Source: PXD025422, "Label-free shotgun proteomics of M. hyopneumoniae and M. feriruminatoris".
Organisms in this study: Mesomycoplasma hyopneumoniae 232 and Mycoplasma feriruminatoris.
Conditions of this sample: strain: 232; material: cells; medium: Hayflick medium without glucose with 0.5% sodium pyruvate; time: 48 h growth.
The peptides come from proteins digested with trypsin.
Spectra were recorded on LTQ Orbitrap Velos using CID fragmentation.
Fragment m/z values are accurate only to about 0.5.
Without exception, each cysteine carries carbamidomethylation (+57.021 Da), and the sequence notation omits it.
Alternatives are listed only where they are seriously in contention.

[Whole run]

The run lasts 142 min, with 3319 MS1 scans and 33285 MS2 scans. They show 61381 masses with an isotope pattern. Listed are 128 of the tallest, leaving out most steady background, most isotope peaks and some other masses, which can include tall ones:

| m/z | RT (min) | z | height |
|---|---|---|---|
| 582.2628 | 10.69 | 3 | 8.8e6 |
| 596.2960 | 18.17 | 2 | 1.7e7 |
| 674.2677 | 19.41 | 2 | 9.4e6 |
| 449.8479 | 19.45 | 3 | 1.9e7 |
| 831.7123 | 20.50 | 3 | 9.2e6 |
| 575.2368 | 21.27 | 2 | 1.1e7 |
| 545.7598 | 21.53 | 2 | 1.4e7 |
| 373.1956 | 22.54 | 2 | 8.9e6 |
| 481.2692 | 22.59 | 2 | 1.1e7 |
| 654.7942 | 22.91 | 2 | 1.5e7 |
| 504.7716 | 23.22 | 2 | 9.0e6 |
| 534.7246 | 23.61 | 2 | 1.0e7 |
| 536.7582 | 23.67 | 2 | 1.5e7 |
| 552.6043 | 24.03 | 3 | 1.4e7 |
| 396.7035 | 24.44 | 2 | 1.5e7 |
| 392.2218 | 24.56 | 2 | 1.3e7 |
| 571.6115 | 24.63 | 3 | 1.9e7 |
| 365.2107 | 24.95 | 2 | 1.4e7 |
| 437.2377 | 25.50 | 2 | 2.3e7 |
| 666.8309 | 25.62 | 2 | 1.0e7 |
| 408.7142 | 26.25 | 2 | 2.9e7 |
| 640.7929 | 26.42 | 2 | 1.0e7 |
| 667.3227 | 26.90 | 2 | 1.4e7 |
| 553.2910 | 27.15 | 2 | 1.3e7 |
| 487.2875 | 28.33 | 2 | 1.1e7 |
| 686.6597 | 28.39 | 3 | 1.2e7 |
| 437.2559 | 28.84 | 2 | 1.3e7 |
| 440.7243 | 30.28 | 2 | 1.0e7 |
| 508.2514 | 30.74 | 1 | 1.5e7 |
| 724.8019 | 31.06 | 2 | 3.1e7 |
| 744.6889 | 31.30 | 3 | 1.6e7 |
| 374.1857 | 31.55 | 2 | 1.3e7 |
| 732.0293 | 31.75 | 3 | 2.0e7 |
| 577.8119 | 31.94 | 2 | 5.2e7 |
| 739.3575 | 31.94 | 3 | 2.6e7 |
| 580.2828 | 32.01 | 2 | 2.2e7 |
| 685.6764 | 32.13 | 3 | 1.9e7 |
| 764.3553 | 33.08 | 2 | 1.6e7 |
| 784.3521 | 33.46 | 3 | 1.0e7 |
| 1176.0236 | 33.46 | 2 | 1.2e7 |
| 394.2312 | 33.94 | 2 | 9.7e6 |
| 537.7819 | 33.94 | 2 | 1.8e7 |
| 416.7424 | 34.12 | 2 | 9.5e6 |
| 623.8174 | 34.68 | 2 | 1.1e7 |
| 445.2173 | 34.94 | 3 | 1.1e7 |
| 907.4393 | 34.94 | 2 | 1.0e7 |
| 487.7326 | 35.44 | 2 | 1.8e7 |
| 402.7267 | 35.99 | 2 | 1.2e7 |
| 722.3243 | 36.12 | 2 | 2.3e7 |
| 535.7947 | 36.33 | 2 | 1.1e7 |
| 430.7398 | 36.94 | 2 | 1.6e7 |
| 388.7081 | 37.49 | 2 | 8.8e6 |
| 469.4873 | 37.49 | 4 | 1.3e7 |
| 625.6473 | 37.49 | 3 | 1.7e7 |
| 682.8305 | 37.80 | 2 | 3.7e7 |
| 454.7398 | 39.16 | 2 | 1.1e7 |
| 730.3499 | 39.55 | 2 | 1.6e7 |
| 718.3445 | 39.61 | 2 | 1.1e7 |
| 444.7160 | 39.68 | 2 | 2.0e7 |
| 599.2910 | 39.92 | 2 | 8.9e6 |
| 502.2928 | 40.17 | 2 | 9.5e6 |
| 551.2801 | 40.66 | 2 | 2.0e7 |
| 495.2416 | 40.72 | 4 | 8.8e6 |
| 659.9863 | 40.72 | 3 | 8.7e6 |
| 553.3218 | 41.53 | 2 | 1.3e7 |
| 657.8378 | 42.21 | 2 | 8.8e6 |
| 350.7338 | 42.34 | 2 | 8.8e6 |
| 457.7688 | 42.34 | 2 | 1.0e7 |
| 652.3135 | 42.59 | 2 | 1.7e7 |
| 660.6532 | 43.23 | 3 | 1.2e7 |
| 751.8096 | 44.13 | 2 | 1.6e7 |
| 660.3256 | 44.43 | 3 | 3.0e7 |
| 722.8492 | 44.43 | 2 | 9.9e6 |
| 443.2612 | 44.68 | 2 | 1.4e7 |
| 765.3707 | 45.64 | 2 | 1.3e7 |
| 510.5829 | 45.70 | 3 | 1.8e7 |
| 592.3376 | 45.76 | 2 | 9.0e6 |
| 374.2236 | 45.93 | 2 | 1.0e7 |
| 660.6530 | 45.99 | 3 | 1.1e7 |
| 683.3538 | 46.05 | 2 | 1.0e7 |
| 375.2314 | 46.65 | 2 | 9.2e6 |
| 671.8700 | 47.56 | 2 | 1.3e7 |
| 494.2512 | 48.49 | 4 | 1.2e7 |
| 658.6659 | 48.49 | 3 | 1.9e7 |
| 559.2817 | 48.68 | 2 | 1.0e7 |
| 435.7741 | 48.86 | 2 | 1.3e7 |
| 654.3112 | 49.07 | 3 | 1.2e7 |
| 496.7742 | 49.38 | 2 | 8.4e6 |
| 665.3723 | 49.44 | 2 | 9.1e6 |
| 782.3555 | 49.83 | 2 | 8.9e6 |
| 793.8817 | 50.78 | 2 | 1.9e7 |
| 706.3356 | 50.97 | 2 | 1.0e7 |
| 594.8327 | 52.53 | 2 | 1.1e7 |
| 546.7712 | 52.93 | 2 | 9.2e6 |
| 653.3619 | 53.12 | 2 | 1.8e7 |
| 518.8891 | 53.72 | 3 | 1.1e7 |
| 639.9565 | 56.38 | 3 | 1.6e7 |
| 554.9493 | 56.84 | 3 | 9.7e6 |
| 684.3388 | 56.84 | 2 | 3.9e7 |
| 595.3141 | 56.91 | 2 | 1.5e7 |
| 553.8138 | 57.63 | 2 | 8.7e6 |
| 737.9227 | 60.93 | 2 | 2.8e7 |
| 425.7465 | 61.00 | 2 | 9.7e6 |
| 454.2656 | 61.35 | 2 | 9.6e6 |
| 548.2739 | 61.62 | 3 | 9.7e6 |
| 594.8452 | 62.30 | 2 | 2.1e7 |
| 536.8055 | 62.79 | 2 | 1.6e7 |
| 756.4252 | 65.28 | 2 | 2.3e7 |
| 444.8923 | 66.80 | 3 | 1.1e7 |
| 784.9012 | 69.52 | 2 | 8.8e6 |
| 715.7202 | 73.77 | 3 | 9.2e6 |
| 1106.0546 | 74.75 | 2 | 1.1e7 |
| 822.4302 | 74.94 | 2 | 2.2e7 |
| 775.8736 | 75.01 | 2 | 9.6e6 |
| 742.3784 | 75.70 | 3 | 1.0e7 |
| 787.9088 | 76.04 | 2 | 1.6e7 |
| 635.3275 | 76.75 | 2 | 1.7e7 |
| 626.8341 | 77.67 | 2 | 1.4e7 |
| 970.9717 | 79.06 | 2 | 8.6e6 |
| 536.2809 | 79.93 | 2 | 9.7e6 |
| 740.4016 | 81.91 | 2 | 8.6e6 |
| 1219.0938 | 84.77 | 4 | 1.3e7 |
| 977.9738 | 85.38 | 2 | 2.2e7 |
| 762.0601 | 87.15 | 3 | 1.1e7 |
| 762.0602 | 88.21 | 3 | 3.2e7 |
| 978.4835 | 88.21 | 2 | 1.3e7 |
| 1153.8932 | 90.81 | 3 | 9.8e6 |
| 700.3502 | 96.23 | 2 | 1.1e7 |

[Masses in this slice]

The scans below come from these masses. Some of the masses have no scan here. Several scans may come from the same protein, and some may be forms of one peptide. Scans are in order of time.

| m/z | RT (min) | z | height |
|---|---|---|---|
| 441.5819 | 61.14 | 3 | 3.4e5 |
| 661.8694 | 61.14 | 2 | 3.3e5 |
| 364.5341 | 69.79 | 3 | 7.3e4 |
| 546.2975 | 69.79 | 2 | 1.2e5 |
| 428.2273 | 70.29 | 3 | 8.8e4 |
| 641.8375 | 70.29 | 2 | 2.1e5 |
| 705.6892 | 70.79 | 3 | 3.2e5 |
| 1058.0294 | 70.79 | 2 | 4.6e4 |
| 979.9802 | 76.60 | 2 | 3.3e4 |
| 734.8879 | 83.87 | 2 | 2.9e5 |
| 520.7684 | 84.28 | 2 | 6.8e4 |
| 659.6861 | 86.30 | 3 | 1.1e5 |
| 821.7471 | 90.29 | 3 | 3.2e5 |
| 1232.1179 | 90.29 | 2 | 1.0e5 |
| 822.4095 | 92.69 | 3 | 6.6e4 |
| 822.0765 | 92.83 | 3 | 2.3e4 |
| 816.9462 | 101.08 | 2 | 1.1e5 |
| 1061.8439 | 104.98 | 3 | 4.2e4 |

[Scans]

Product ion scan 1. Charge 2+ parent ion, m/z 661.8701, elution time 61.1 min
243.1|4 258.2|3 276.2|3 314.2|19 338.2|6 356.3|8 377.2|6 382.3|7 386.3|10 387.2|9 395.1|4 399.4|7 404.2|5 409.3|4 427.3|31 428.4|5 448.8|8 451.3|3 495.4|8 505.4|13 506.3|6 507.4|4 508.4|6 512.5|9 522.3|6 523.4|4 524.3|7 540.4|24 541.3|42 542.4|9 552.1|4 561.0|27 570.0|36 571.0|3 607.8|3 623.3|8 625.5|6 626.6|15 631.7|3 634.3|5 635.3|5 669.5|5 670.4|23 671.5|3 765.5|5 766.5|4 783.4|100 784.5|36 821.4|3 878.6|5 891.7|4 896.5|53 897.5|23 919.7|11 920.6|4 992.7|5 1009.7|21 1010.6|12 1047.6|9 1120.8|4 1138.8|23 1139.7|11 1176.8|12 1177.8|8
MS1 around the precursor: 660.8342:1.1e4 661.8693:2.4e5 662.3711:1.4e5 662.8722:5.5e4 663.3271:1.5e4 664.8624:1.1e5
Peak labels: 258.2 y2-H2O, 276.2 y2, 314.2 b3, 386.3 y3-H2O, 399.4 a4, 404.2 y3, 409.3 b4-H2O, 427.3 b4, 428.4 b4 13C, 448.8 y7++, 505.4 y8++, 540.4 b5, 541.3 y4, 542.4 y4 13C, 561.0 y9-H2O++, 570.0 y9++, 625.5 a6, 626.6 y10++, 670.4 y5, 671.5 y5 13C, 765.5 y6-H2O, 783.4 y6, 784.5 y6 13C, 878.6 y7-H2O, 891.7 a8, 896.5 y7, 897.5 y7 13C, 919.7 b8, 920.6 b8 13C, 992.7 y8-NH3, 1009.7 y8, 1010.6 y8 13C, 1047.6 b9, 1138.8 y9, 1139.7 y9 13C, 1176.8 b10, 1177.8 b10 13C
Top candidate: AIELLLEHQEK
Probability correct: 99%
Source protein: Asparagine--tRNA ligase (asnS, Q600N9, Mesomycoplasma hyopneumoniae)

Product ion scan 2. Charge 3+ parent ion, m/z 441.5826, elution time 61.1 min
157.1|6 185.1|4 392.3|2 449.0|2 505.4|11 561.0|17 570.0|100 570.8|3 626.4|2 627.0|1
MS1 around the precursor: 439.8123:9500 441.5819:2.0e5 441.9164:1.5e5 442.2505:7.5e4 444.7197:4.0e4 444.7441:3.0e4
The same neutral mass as scan 1, in a different charge state and at about the same time. Shared peaks include scan 1's y7++, y8++ and y9++.
Peak labels: 157.1 a2, 185.1 b2, 449.0 y7++, 505.4 y8++, 561.0 y9-H2O++, 570.0 y9++
Top candidate: AIELLLEHQEK
Probability correct: 99%
Source protein: Asparagine--tRNA ligase (asnS, Q600N9, Mesomycoplasma hyopneumoniae)

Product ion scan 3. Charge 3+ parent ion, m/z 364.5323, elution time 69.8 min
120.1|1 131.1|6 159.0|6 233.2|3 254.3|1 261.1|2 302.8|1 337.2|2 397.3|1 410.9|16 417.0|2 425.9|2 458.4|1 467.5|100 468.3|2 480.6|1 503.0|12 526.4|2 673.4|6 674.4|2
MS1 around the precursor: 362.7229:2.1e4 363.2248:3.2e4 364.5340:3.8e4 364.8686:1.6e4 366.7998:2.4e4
Peak labels: 120.1 F immonium, 131.1 a2, 159.0 b2, 337.2 y5++, 410.9 y6++, 467.5 y7++, 503.0 y8++, 526.4 y4, 673.4 y5, 674.4 y5 13C
Top candidate: SALFFEIHK
Probability correct: 90%
Source protein: Asparagine--tRNA ligase (asnS, Q600N9, Mesomycoplasma hyopneumoniae)

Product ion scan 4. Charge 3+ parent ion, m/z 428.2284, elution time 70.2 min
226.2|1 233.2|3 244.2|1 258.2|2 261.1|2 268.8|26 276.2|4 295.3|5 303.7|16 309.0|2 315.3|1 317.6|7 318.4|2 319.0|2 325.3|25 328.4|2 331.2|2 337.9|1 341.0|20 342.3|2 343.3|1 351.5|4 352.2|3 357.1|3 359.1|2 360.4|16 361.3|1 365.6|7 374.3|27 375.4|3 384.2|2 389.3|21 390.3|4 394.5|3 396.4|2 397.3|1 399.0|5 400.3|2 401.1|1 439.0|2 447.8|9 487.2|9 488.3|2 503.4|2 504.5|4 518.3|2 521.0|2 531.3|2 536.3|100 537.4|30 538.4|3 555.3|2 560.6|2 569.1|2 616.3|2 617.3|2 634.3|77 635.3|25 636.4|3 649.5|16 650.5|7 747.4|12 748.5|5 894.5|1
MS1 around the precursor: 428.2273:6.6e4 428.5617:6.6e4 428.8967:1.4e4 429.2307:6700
Peak labels: 258.2 y2-H2O, 268.8 y4++, 276.2 y2, 317.6 b5++, 325.3 y5++, 374.3 b6++, 389.3 y3, 390.3 y3 13C, 399.0 y6++, 447.8 b7++, 487.2 b4, 488.3 b4 13C, 504.5 b8++, 536.3 y4, 537.4 y4 13C, 616.3 b5-H2O, 617.3 b5-NH3, 634.3 b5, 635.3 b5 13C, 649.5 y5, 650.5 y5 13C, 747.4 b6, 748.5 b6 13C, 894.5 b7
Top candidate: NKDEFIFLEK
Probability correct: 99%
Source protein: Asparagine--tRNA ligase (asnS, Q600N9, Mesomycoplasma hyopneumoniae)

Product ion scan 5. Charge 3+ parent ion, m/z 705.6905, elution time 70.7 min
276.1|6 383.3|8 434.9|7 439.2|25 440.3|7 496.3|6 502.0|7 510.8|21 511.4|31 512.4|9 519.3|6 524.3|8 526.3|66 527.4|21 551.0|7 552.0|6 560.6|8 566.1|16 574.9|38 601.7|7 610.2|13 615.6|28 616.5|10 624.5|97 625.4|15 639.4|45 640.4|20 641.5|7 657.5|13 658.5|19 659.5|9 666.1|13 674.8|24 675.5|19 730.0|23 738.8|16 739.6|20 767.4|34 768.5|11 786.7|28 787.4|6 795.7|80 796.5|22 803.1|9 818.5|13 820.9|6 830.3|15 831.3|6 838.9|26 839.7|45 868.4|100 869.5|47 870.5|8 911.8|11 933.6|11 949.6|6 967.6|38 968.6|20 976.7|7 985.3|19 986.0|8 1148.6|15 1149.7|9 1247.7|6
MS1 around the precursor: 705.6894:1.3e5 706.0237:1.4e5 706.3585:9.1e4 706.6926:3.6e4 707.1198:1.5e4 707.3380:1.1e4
Peak labels: 276.1 y2, 383.3 b3, 434.9 y7++, 439.2 y3, 440.3 y3 13C, 502.0 b8-H2O++, 510.8 b8++, 526.3 y4, 527.4 y4 13C, 574.9 b9++, 624.5 b10++, 639.4 y5, 658.5 b5, 659.5 b5 13C, 666.1 b11-H2O++, 674.8 b11++, 738.8 b12++, 767.4 y6, 768.5 y6 13C, 795.7 b13++, 803.1 y13++, 818.5 b6, 838.9 b14++, 868.4 y7, 869.5 y7 13C, 933.6 b7, 949.6 y8-H2O, 967.6 y8, 968.6 y8 13C, 985.3 b16++, 1148.6 b9, 1149.7 b9 13C, 1247.7 b10
Top candidate: RLLQFCDSQVTQISYEK
Probability correct: 99%
Source protein: Asparagine--tRNA ligase (asnS, Q600N9, Mesomycoplasma hyopneumoniae)

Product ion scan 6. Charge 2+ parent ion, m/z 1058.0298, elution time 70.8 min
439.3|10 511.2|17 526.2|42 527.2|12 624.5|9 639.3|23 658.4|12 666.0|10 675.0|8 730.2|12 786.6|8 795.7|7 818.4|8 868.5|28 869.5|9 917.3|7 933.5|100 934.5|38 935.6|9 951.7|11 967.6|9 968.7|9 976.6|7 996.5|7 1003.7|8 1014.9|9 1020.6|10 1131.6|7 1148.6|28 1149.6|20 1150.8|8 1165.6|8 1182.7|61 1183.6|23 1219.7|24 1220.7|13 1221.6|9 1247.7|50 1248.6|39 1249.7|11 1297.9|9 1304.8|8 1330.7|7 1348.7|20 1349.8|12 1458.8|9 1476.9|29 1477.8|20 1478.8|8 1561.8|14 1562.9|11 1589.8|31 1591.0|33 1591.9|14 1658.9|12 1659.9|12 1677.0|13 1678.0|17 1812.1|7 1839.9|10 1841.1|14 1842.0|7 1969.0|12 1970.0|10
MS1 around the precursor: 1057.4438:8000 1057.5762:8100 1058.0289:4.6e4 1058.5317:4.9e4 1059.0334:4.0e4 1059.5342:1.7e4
Same neutral mass as scan 5, in a different charge state and at about the same time. Shared peaks include scan 5's b10++, b11++, b13++, y3, y4, y5, y7 and y8.
Peak labels: 439.3 y3, 511.2 b4, 526.2 y4, 527.2 y4 13C, 624.5 b10++, 639.3 y5, 658.4 b5, 675.0 b11++, 786.6 b13-H2O++, 795.7 b13++, 818.4 b6, 868.5 y7, 869.5 y7 13C, 933.5 b7, 934.5 b7 13C, 967.6 y8, 1003.7 b8-NH3, 1020.6 b8, 1131.6 b9-NH3, 1148.6 b9, 1149.6 b9 13C, 1165.6 y10-NH3, 1182.7 y10, 1183.6 y10 13C, 1219.7 a10, 1247.7 b10, 1248.6 b10 13C, 1330.7 b11-H2O, 1348.7 b11, 1349.8 b11 13C, 1458.8 b12-H2O, 1476.9 b12, 1477.8 b12 13C, 1561.8 a13, 1589.8 b13, 1591.0 b13 13C, 1658.9 b14-H2O, 1659.9 b14-H2O 13C, 1812.1 a15, 1839.9 b15, 1841.1 b15 13C, 1969.0 b16, 1970.0 b16 13C
Top candidate: RLLQFCDSQVTQISYEK
Probability correct: 99%
Source protein: Asparagine--tRNA ligase (asnS, Q600N9, Mesomycoplasma hyopneumoniae)

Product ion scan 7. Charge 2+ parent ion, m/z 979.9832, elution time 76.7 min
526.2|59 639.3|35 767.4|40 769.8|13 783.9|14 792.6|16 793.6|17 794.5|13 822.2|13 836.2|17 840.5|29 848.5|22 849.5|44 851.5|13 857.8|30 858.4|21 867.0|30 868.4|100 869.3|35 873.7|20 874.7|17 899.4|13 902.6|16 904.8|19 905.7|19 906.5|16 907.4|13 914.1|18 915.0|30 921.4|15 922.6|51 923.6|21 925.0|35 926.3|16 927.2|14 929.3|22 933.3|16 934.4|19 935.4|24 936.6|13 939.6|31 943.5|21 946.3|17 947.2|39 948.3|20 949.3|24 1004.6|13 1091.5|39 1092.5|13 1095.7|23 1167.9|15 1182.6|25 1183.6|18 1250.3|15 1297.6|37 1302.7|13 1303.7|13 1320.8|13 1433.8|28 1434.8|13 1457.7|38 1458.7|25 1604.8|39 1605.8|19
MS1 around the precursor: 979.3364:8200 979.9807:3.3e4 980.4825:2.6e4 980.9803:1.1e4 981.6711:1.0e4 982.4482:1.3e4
Relative to scan 6, this peptide measures about 156.09 Da lighter. The peaks in common include scan 6's y4, y5, y7 and y10. Moved by the same mass: that scan's b10 to 1091.5 (b9 here), b12 to 1320.8 (b11 here), b13 to 1433.8 (b12 here).
Peak labels: 526.2 y4, 639.3 y5, 767.4 y6, 867.0 y14++, 868.4 y7, 869.3 y7 13C, 1091.5 b9, 1092.5 b9 13C, 1095.7 y9, 1182.6 y10, 1183.6 y10 13C, 1297.6 y11, 1302.7 b11-H2O, 1303.7 b11-H2O 13C, 1320.8 b11, 1433.8 b12, 1434.8 b12 13C, 1457.7 y12, 1458.7 y12 13C, 1604.8 y13, 1605.8 y13 13C
Top candidate: LLQFCDSQVTQISYEK
Probability correct: 99%
Source protein: Asparagine--tRNA ligase (asnS, Q600N9, Mesomycoplasma hyopneumoniae)

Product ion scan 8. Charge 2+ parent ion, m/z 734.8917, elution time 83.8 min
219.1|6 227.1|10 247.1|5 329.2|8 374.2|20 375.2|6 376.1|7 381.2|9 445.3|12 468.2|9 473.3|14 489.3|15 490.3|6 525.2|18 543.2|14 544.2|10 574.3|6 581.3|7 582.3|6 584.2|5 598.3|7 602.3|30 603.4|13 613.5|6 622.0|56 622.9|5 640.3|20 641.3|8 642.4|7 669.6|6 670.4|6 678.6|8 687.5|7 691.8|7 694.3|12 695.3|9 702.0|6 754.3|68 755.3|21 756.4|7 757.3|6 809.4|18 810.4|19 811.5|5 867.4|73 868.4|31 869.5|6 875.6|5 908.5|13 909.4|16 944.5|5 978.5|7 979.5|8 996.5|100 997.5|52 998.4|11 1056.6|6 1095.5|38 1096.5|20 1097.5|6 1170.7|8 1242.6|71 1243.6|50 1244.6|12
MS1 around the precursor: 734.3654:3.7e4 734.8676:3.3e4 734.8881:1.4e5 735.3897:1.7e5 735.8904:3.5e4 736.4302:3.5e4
Peak labels: 227.1 b2, 374.2 b3, 375.2 b3 13C, 381.2 y3, 445.3 a4, 468.2 y4, 473.3 b4, 525.2 y5, 574.3 a5, 584.2 b5-H2O, 602.3 b5, 603.4 b5 13C, 622.0 y11++, 640.3 y6, 641.3 y6 13C, 687.5 a6, 754.3 y7, 755.3 y7 13C, 867.4 y8, 868.4 y8 13C, 944.5 b8, 978.5 y9-H2O, 996.5 y9, 997.5 y9 13C, 1095.5 y10, 1096.5 y10 13C, 1242.6 y11, 1243.6 y11 13C
Top candidate: IIFVELNDGSSFK
Probability correct: 99%
Source protein: Asparagine--tRNA ligase (asnS, Q600N9, Mesomycoplasma hyopneumoniae)

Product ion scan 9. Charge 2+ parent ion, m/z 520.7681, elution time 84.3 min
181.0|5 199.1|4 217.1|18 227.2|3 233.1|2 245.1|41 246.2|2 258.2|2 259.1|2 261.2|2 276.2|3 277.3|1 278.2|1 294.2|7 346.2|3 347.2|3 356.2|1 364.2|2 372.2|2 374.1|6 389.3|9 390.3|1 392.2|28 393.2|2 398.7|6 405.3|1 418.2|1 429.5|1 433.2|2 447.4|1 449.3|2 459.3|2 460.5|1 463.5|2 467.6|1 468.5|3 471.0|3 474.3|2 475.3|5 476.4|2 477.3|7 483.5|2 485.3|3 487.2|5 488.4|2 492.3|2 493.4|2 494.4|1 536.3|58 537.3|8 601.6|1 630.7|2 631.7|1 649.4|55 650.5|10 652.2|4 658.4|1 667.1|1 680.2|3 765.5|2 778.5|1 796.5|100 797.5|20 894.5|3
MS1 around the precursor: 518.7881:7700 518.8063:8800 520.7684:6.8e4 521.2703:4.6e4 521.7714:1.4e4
Relative to scan 4, this peptide measures about 242.14 Da lighter. Recurring here: that scan's y2, y3, y4, y5 and y6++. Shifted by that mass: that scan's b4 to 245.1 (b2 here), b5 to 392.2 (b3 here).
Peak labels: 217.1 a2, 227.2 b2-H2O, 245.1 b2, 276.2 y2, 374.1 b3-H2O, 389.3 y3, 390.3 y3 13C, 392.2 b3, 393.2 b3 13C, 398.7 y6++, 477.3 a4, 487.2 b4-H2O, 536.3 y4, 537.3 y4 13C, 649.4 y5, 650.5 y5 13C, 796.5 y6, 797.5 y6 13C, 894.5 b7
Top candidate: DEFIFLEK
Probability correct: 99%
Source protein: Asparagine--tRNA ligase (asnS, Q600N9, Mesomycoplasma hyopneumoniae)

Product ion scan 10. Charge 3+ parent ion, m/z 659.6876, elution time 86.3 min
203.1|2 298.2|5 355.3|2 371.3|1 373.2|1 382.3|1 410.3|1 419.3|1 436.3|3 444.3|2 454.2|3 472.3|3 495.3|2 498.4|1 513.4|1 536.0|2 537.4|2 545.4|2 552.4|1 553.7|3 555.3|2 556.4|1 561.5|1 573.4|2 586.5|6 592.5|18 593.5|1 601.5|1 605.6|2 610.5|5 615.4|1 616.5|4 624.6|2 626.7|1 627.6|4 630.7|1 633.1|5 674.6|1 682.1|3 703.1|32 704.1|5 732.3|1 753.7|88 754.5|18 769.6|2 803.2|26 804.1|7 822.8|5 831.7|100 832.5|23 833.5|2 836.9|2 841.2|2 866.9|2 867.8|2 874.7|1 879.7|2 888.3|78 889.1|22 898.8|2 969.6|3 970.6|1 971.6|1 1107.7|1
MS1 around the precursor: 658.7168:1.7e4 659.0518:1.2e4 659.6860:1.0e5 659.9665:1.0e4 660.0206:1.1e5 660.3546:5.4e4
Peak labels: 298.2 b3-H2O, 436.3 b9++, 454.2 b5-H2O, 472.3 b5, 553.7 y10++, 592.5 y17+++, 610.5 y11++, 703.1 y13++, 753.7 y14++, 803.2 y15++, 831.7 y16++, 888.3 y17++, 969.6 y9, 970.6 y9 13C
Top candidate: TTLGVTGQLHAEAYALGFK
Probability correct: 99%
Source protein: Asparagine--tRNA ligase (asnS, Q600N9, Mesomycoplasma hyopneumoniae)

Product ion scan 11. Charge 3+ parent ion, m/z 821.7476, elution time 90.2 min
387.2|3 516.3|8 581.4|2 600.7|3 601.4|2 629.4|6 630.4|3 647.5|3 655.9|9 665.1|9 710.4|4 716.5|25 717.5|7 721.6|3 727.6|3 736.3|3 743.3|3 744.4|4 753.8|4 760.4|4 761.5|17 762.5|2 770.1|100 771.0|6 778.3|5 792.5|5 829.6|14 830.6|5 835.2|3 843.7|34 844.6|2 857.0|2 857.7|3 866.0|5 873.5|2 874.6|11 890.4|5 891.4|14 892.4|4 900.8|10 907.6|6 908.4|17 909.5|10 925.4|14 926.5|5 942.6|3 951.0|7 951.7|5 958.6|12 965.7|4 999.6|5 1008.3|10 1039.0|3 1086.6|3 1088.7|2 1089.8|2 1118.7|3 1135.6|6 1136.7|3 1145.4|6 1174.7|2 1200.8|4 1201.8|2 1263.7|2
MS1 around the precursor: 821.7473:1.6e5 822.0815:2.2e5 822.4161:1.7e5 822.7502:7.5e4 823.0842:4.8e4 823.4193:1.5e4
Peak labels: 387.2 y3, 516.3 y4, 629.4 y5, 630.4 y5 13C, 655.9 y11-H2O++, 665.1 y11++, 716.5 y6, 717.5 y6 13C, 721.6 y12++, 760.4 b7-H2O, 770.1 y13++, 778.3 b7, 829.6 y7, 830.6 y7 13C, 843.7 y14++, 874.6 b15++, 891.4 y15-H2O++, 900.8 y15++, 908.4 b8-NH3, 909.5 b8-NH3 13C, 925.4 b8, 926.5 b8 13C, 951.0 y16++, 958.6 y8, 1008.3 y17++, 1039.0 b18++, 1086.6 y9, 1135.6 b10, 1136.7 b10 13C, 1200.8 y10, 1201.8 y10 13C, 1263.7 b11
Top candidate: GNNYNTNFPIQNQEISLEVLR
Probability correct: 99%
Source protein: Asparagine--tRNA ligase (asnS, Q600N9, Mesomycoplasma hyopneumoniae)

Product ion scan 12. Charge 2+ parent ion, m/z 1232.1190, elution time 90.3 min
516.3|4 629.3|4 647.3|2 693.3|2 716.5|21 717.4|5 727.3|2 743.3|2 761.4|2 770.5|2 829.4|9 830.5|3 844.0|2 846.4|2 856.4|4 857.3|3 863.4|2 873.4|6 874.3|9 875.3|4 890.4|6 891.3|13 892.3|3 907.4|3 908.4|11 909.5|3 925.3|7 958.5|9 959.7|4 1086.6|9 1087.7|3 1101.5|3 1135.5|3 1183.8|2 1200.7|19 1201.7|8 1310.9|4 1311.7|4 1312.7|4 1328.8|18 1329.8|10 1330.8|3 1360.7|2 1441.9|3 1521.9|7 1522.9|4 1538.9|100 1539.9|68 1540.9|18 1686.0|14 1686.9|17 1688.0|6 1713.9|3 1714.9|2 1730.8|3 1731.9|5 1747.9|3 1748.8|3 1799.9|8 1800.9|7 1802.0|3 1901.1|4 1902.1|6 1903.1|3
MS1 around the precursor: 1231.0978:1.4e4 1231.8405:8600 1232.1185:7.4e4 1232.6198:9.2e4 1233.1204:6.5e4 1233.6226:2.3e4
Same neutral mass as scan 11, in a different charge state and at about the same time. Recurring here: scan 11's b10, y4, y5, y6, y7, y8, y9 and y10.
Peak labels: 516.3 y4, 629.3 y5, 647.3 b6-NH3, 716.5 y6, 717.4 y6 13C, 829.4 y7, 830.5 y7 13C, 907.4 b8-H2O, 908.4 b8-NH3, 909.5 b8-NH3 13C, 925.3 b8, 958.5 y8, 959.7 y8 13C, 1086.6 y9, 1087.7 y9 13C, 1135.5 b10, 1200.7 y10, 1201.7 y10 13C, 1311.7 y11-NH3, 1312.7 y11-NH3 13C, 1328.8 y11, 1329.8 y11 13C, 1360.7 b12-NH3, 1441.9 y12, 1521.9 y13-NH3, 1522.9 y13-NH3 13C, 1538.9 y13, 1539.9 y13 13C, 1686.0 y14, 1686.9 y14 13C, 1730.8 b15-NH3, 1747.9 b15, 1748.8 b15 13C, 1799.9 y15, 1800.9 y15 13C, 1901.1 y16, 1902.1 y16 13C
Top candidate: GNNYNTNFPIQNQEISLEVLR
Probability correct: 99%
Source protein: Asparagine--tRNA ligase (asnS, Q600N9, Mesomycoplasma hyopneumoniae)

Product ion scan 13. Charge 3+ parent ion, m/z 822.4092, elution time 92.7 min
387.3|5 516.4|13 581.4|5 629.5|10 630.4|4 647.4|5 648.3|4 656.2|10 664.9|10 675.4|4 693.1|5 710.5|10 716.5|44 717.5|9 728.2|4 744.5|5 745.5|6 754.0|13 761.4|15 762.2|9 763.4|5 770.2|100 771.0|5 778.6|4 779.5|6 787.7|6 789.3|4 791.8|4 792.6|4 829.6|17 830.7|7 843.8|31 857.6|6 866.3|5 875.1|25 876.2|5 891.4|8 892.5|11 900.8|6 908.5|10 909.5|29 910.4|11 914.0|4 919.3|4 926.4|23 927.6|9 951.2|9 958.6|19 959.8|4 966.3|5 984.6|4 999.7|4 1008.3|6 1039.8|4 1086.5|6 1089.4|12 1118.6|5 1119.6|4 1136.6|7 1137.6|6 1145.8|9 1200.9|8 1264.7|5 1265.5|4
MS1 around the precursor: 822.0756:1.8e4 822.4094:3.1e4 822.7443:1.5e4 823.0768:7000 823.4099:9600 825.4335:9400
Peak labels: 387.3 y3, 516.4 y4, 629.5 y5, 630.4 y5 13C, 664.9 y11++, 716.5 y6, 717.5 y6 13C, 754.0 b13++, 770.2 y13++, 779.5 b7, 829.6 y7, 830.7 y7 13C, 843.8 y14++, 875.1 b15++, 909.5 b16-H2O++ or b8-NH3, 926.4 b8, 927.6 b8 13C, 951.2 y16++, 958.6 y8, 959.8 y8 13C, 1089.4 b19++ or y18++, 1118.6 b10-H2O, 1119.6 b10-H2O 13C, 1145.8 b20++, 1264.7 b11, 1265.5 b11 13C
Top candidate: GN[Deamidated]NYNTNFPIQNQEISLEVLR via the M+1 peak
Probability correct: 50%
Also possible: GNNYNTN[Deamidated]FPIQNQEISLEVLR via the M+1 peak (confidence 30%)
Source protein: Asparagine--tRNA ligase (asnS, Q600N9, Mesomycoplasma hyopneumoniae), if the peptide is right

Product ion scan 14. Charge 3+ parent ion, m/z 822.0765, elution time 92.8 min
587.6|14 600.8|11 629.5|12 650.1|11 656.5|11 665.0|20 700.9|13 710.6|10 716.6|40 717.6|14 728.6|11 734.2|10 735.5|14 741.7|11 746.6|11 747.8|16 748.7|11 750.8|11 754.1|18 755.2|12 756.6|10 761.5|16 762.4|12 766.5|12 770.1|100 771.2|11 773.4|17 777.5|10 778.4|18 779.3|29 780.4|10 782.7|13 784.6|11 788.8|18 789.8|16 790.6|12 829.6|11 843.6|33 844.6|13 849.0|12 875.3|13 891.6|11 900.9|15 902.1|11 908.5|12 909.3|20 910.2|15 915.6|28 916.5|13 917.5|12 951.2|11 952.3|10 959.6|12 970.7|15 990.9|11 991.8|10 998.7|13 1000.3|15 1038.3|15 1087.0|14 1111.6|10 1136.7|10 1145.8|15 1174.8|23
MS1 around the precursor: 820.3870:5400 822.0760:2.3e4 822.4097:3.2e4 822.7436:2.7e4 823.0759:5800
Peak labels: 629.5 y5, 665.0 y11++, 716.6 y6, 717.6 y6 13C, 754.1 b13++, 770.1 y13++, 779.3 b7, 780.4 b7 13C, 829.6 y7, 843.6 y14++, 908.5 b8-H2O, 1136.7 b10 or b20-H2O++, 1145.8 b20++
Top candidate: GNNYNTN[Deamidated]FPIQNQEISLEVLR
Probability correct: 45%
Also possible: GN[Deamidated]NYNTNFPIQNQEISLEVLR (confidence 20%); GNN[Deamidated]YNTNFPIQNQEISLEVLR (confidence 20%); GNNYN[Deamidated]TNFPIQNQEISLEVLR (confidence 15%)
Source protein: Asparagine--tRNA ligase (asnS, Q600N9, Mesomycoplasma hyopneumoniae)

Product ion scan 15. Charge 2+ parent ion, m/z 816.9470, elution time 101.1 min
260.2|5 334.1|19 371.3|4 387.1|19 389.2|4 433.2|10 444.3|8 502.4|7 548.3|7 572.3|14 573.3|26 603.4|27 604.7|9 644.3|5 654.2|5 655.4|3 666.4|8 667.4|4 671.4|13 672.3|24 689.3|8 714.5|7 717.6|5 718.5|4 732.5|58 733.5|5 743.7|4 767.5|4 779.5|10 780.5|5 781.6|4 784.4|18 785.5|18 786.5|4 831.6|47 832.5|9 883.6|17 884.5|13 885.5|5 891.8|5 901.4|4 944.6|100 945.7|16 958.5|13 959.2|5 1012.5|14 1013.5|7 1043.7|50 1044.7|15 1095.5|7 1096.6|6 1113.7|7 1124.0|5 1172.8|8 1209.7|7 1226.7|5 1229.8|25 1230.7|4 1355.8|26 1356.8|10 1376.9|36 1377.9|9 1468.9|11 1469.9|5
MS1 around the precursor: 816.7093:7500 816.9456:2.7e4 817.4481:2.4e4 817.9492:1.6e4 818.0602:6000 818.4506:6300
Peak labels: 260.2 y2, 371.3 y3-H2O, 387.1 b3-NH3, 389.2 y3, 433.2 a4, 444.3 b4-NH3, 502.4 y4, 572.3 b5-H2O, 573.3 b5-NH3, 603.4 y5, 671.4 b6-H2O, 672.3 b6-NH3, 714.5 y6-H2O, 732.5 y6, 733.5 y6 13C, 784.4 b7-H2O, 785.5 b7-NH3, 786.5 b7-NH3 13C, 831.6 y7, 832.5 y7 13C, 883.6 b8-H2O, 944.6 y8, 945.7 y8 13C, 1012.5 b9-H2O, 1043.7 y9, 1044.7 y9 13C, 1113.7 b10-H2O, 1172.8 y10, 1226.7 b11-H2O, 1229.8 y11, 1230.7 y11 13C, 1355.8 b12-H2O, 1356.8 b12-H2O 13C, 1376.9 y12, 1377.9 y12 13C, 1468.9 b13-H2O
Top candidate: QQFGEVLVETLEIK
Probability correct: 99%
Source protein: Asparagine--tRNA ligase (asnS, Q600N9, Mesomycoplasma hyopneumoniae)

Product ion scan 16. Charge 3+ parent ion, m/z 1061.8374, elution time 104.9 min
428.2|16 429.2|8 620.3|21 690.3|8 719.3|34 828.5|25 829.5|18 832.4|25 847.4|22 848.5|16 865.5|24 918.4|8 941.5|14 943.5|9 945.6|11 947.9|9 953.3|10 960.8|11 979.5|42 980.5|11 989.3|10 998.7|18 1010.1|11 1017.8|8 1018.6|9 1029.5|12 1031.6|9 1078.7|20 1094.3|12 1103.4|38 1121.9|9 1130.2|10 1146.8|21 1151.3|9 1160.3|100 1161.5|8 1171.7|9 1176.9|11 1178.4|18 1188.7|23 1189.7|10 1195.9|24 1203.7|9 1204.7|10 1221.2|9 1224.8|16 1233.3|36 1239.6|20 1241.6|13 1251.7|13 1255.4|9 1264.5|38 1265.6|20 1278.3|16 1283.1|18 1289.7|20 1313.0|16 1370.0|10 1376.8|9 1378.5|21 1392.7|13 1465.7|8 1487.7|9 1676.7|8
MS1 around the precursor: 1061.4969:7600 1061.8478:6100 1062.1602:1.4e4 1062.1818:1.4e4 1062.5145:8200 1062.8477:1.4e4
Peak labels: 428.2 b4-H2O, 620.3 y5, 690.3 b6-NH3, 719.3 y6, 832.4 y7, 847.4 y16++ or b8-H2O, 865.5 b8, 947.9 y18++, 960.8 b19++, 979.5 y8, 980.5 y8 13C, 989.3 b20++, 998.7 y19++, 1078.7 y9, 1103.4 b22++, 1160.3 y22++, 1171.7 b11-NH3, 1176.9 b23++, 1188.7 b11, 1189.7 b11 13C, 1195.9 y23++, 1233.3 b24++, 1239.6 y24++, 1264.5 y11, 1265.6 y11 13C, 1289.7 b12, 1370.0 y26++, 1376.8 b13, 1392.7 y13, 1676.7 y16-NH3
Top candidate: QGFINFSAPILTSNDGEGAGEVFIVDDENK
Probability correct: 99%
Source protein: Asparagine--tRNA ligase (asnS, Q600N9, Mesomycoplasma hyopneumoniae)

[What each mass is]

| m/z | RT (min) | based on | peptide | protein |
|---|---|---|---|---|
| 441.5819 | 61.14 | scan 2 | AIELLLEHQEK | asnS |
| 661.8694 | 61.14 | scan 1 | AIELLLEHQEK | asnS |
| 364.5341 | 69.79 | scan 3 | SALFFEIHK | asnS |
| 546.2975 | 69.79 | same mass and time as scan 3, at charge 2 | SALFFEIHK | asnS |
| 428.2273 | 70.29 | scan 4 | NKDEFIFLEK | asnS |
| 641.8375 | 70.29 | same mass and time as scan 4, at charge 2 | NKDEFIFLEK | asnS |
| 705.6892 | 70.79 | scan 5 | RLLQFCDSQVTQISYEK | asnS |
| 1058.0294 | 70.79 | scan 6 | RLLQFCDSQVTQISYEK | asnS |
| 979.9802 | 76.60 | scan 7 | LLQFCDSQVTQISYEK | asnS |
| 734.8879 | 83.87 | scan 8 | IIFVELNDGSSFK | asnS |
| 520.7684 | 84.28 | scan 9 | DEFIFLEK | asnS |
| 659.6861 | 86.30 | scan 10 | TTLGVTGQLHAEAYALGFK | asnS |
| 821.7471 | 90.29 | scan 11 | GNNYNTNFPIQNQEISLEVLR | asnS |
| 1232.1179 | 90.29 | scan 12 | GNNYNTNFPIQNQEISLEVLR | asnS |
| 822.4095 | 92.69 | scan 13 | GN[Deamidated]NYNTNFPIQNQEISLEVLR via the M+1 peak (only a guess) | asnS, if the peptide is right |
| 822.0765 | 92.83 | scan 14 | GNNYNTN[Deamidated]FPIQNQEISLEVLR (site uncertain) | asnS |
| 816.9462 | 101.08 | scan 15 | QQFGEVLVETLEIK | asnS |
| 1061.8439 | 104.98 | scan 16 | QGFINFSAPILTSNDGEGAGEVFIVDDENK | asnS |

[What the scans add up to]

- Scans 1, 2, 3, 4, 5, 6, 7, 8, 9, 10, 11, 12, 14, 15 and 16: 11 peptides of Asparagine--tRNA ligase (asnS, Q600N9, Mesomycoplasma hyopneumoniae). These scans cover residues 35-47, 85-119, 139-147, 152-181, 188-206, 263-272 and 281-308 of its 449 residues. Scan 13 may belong here too.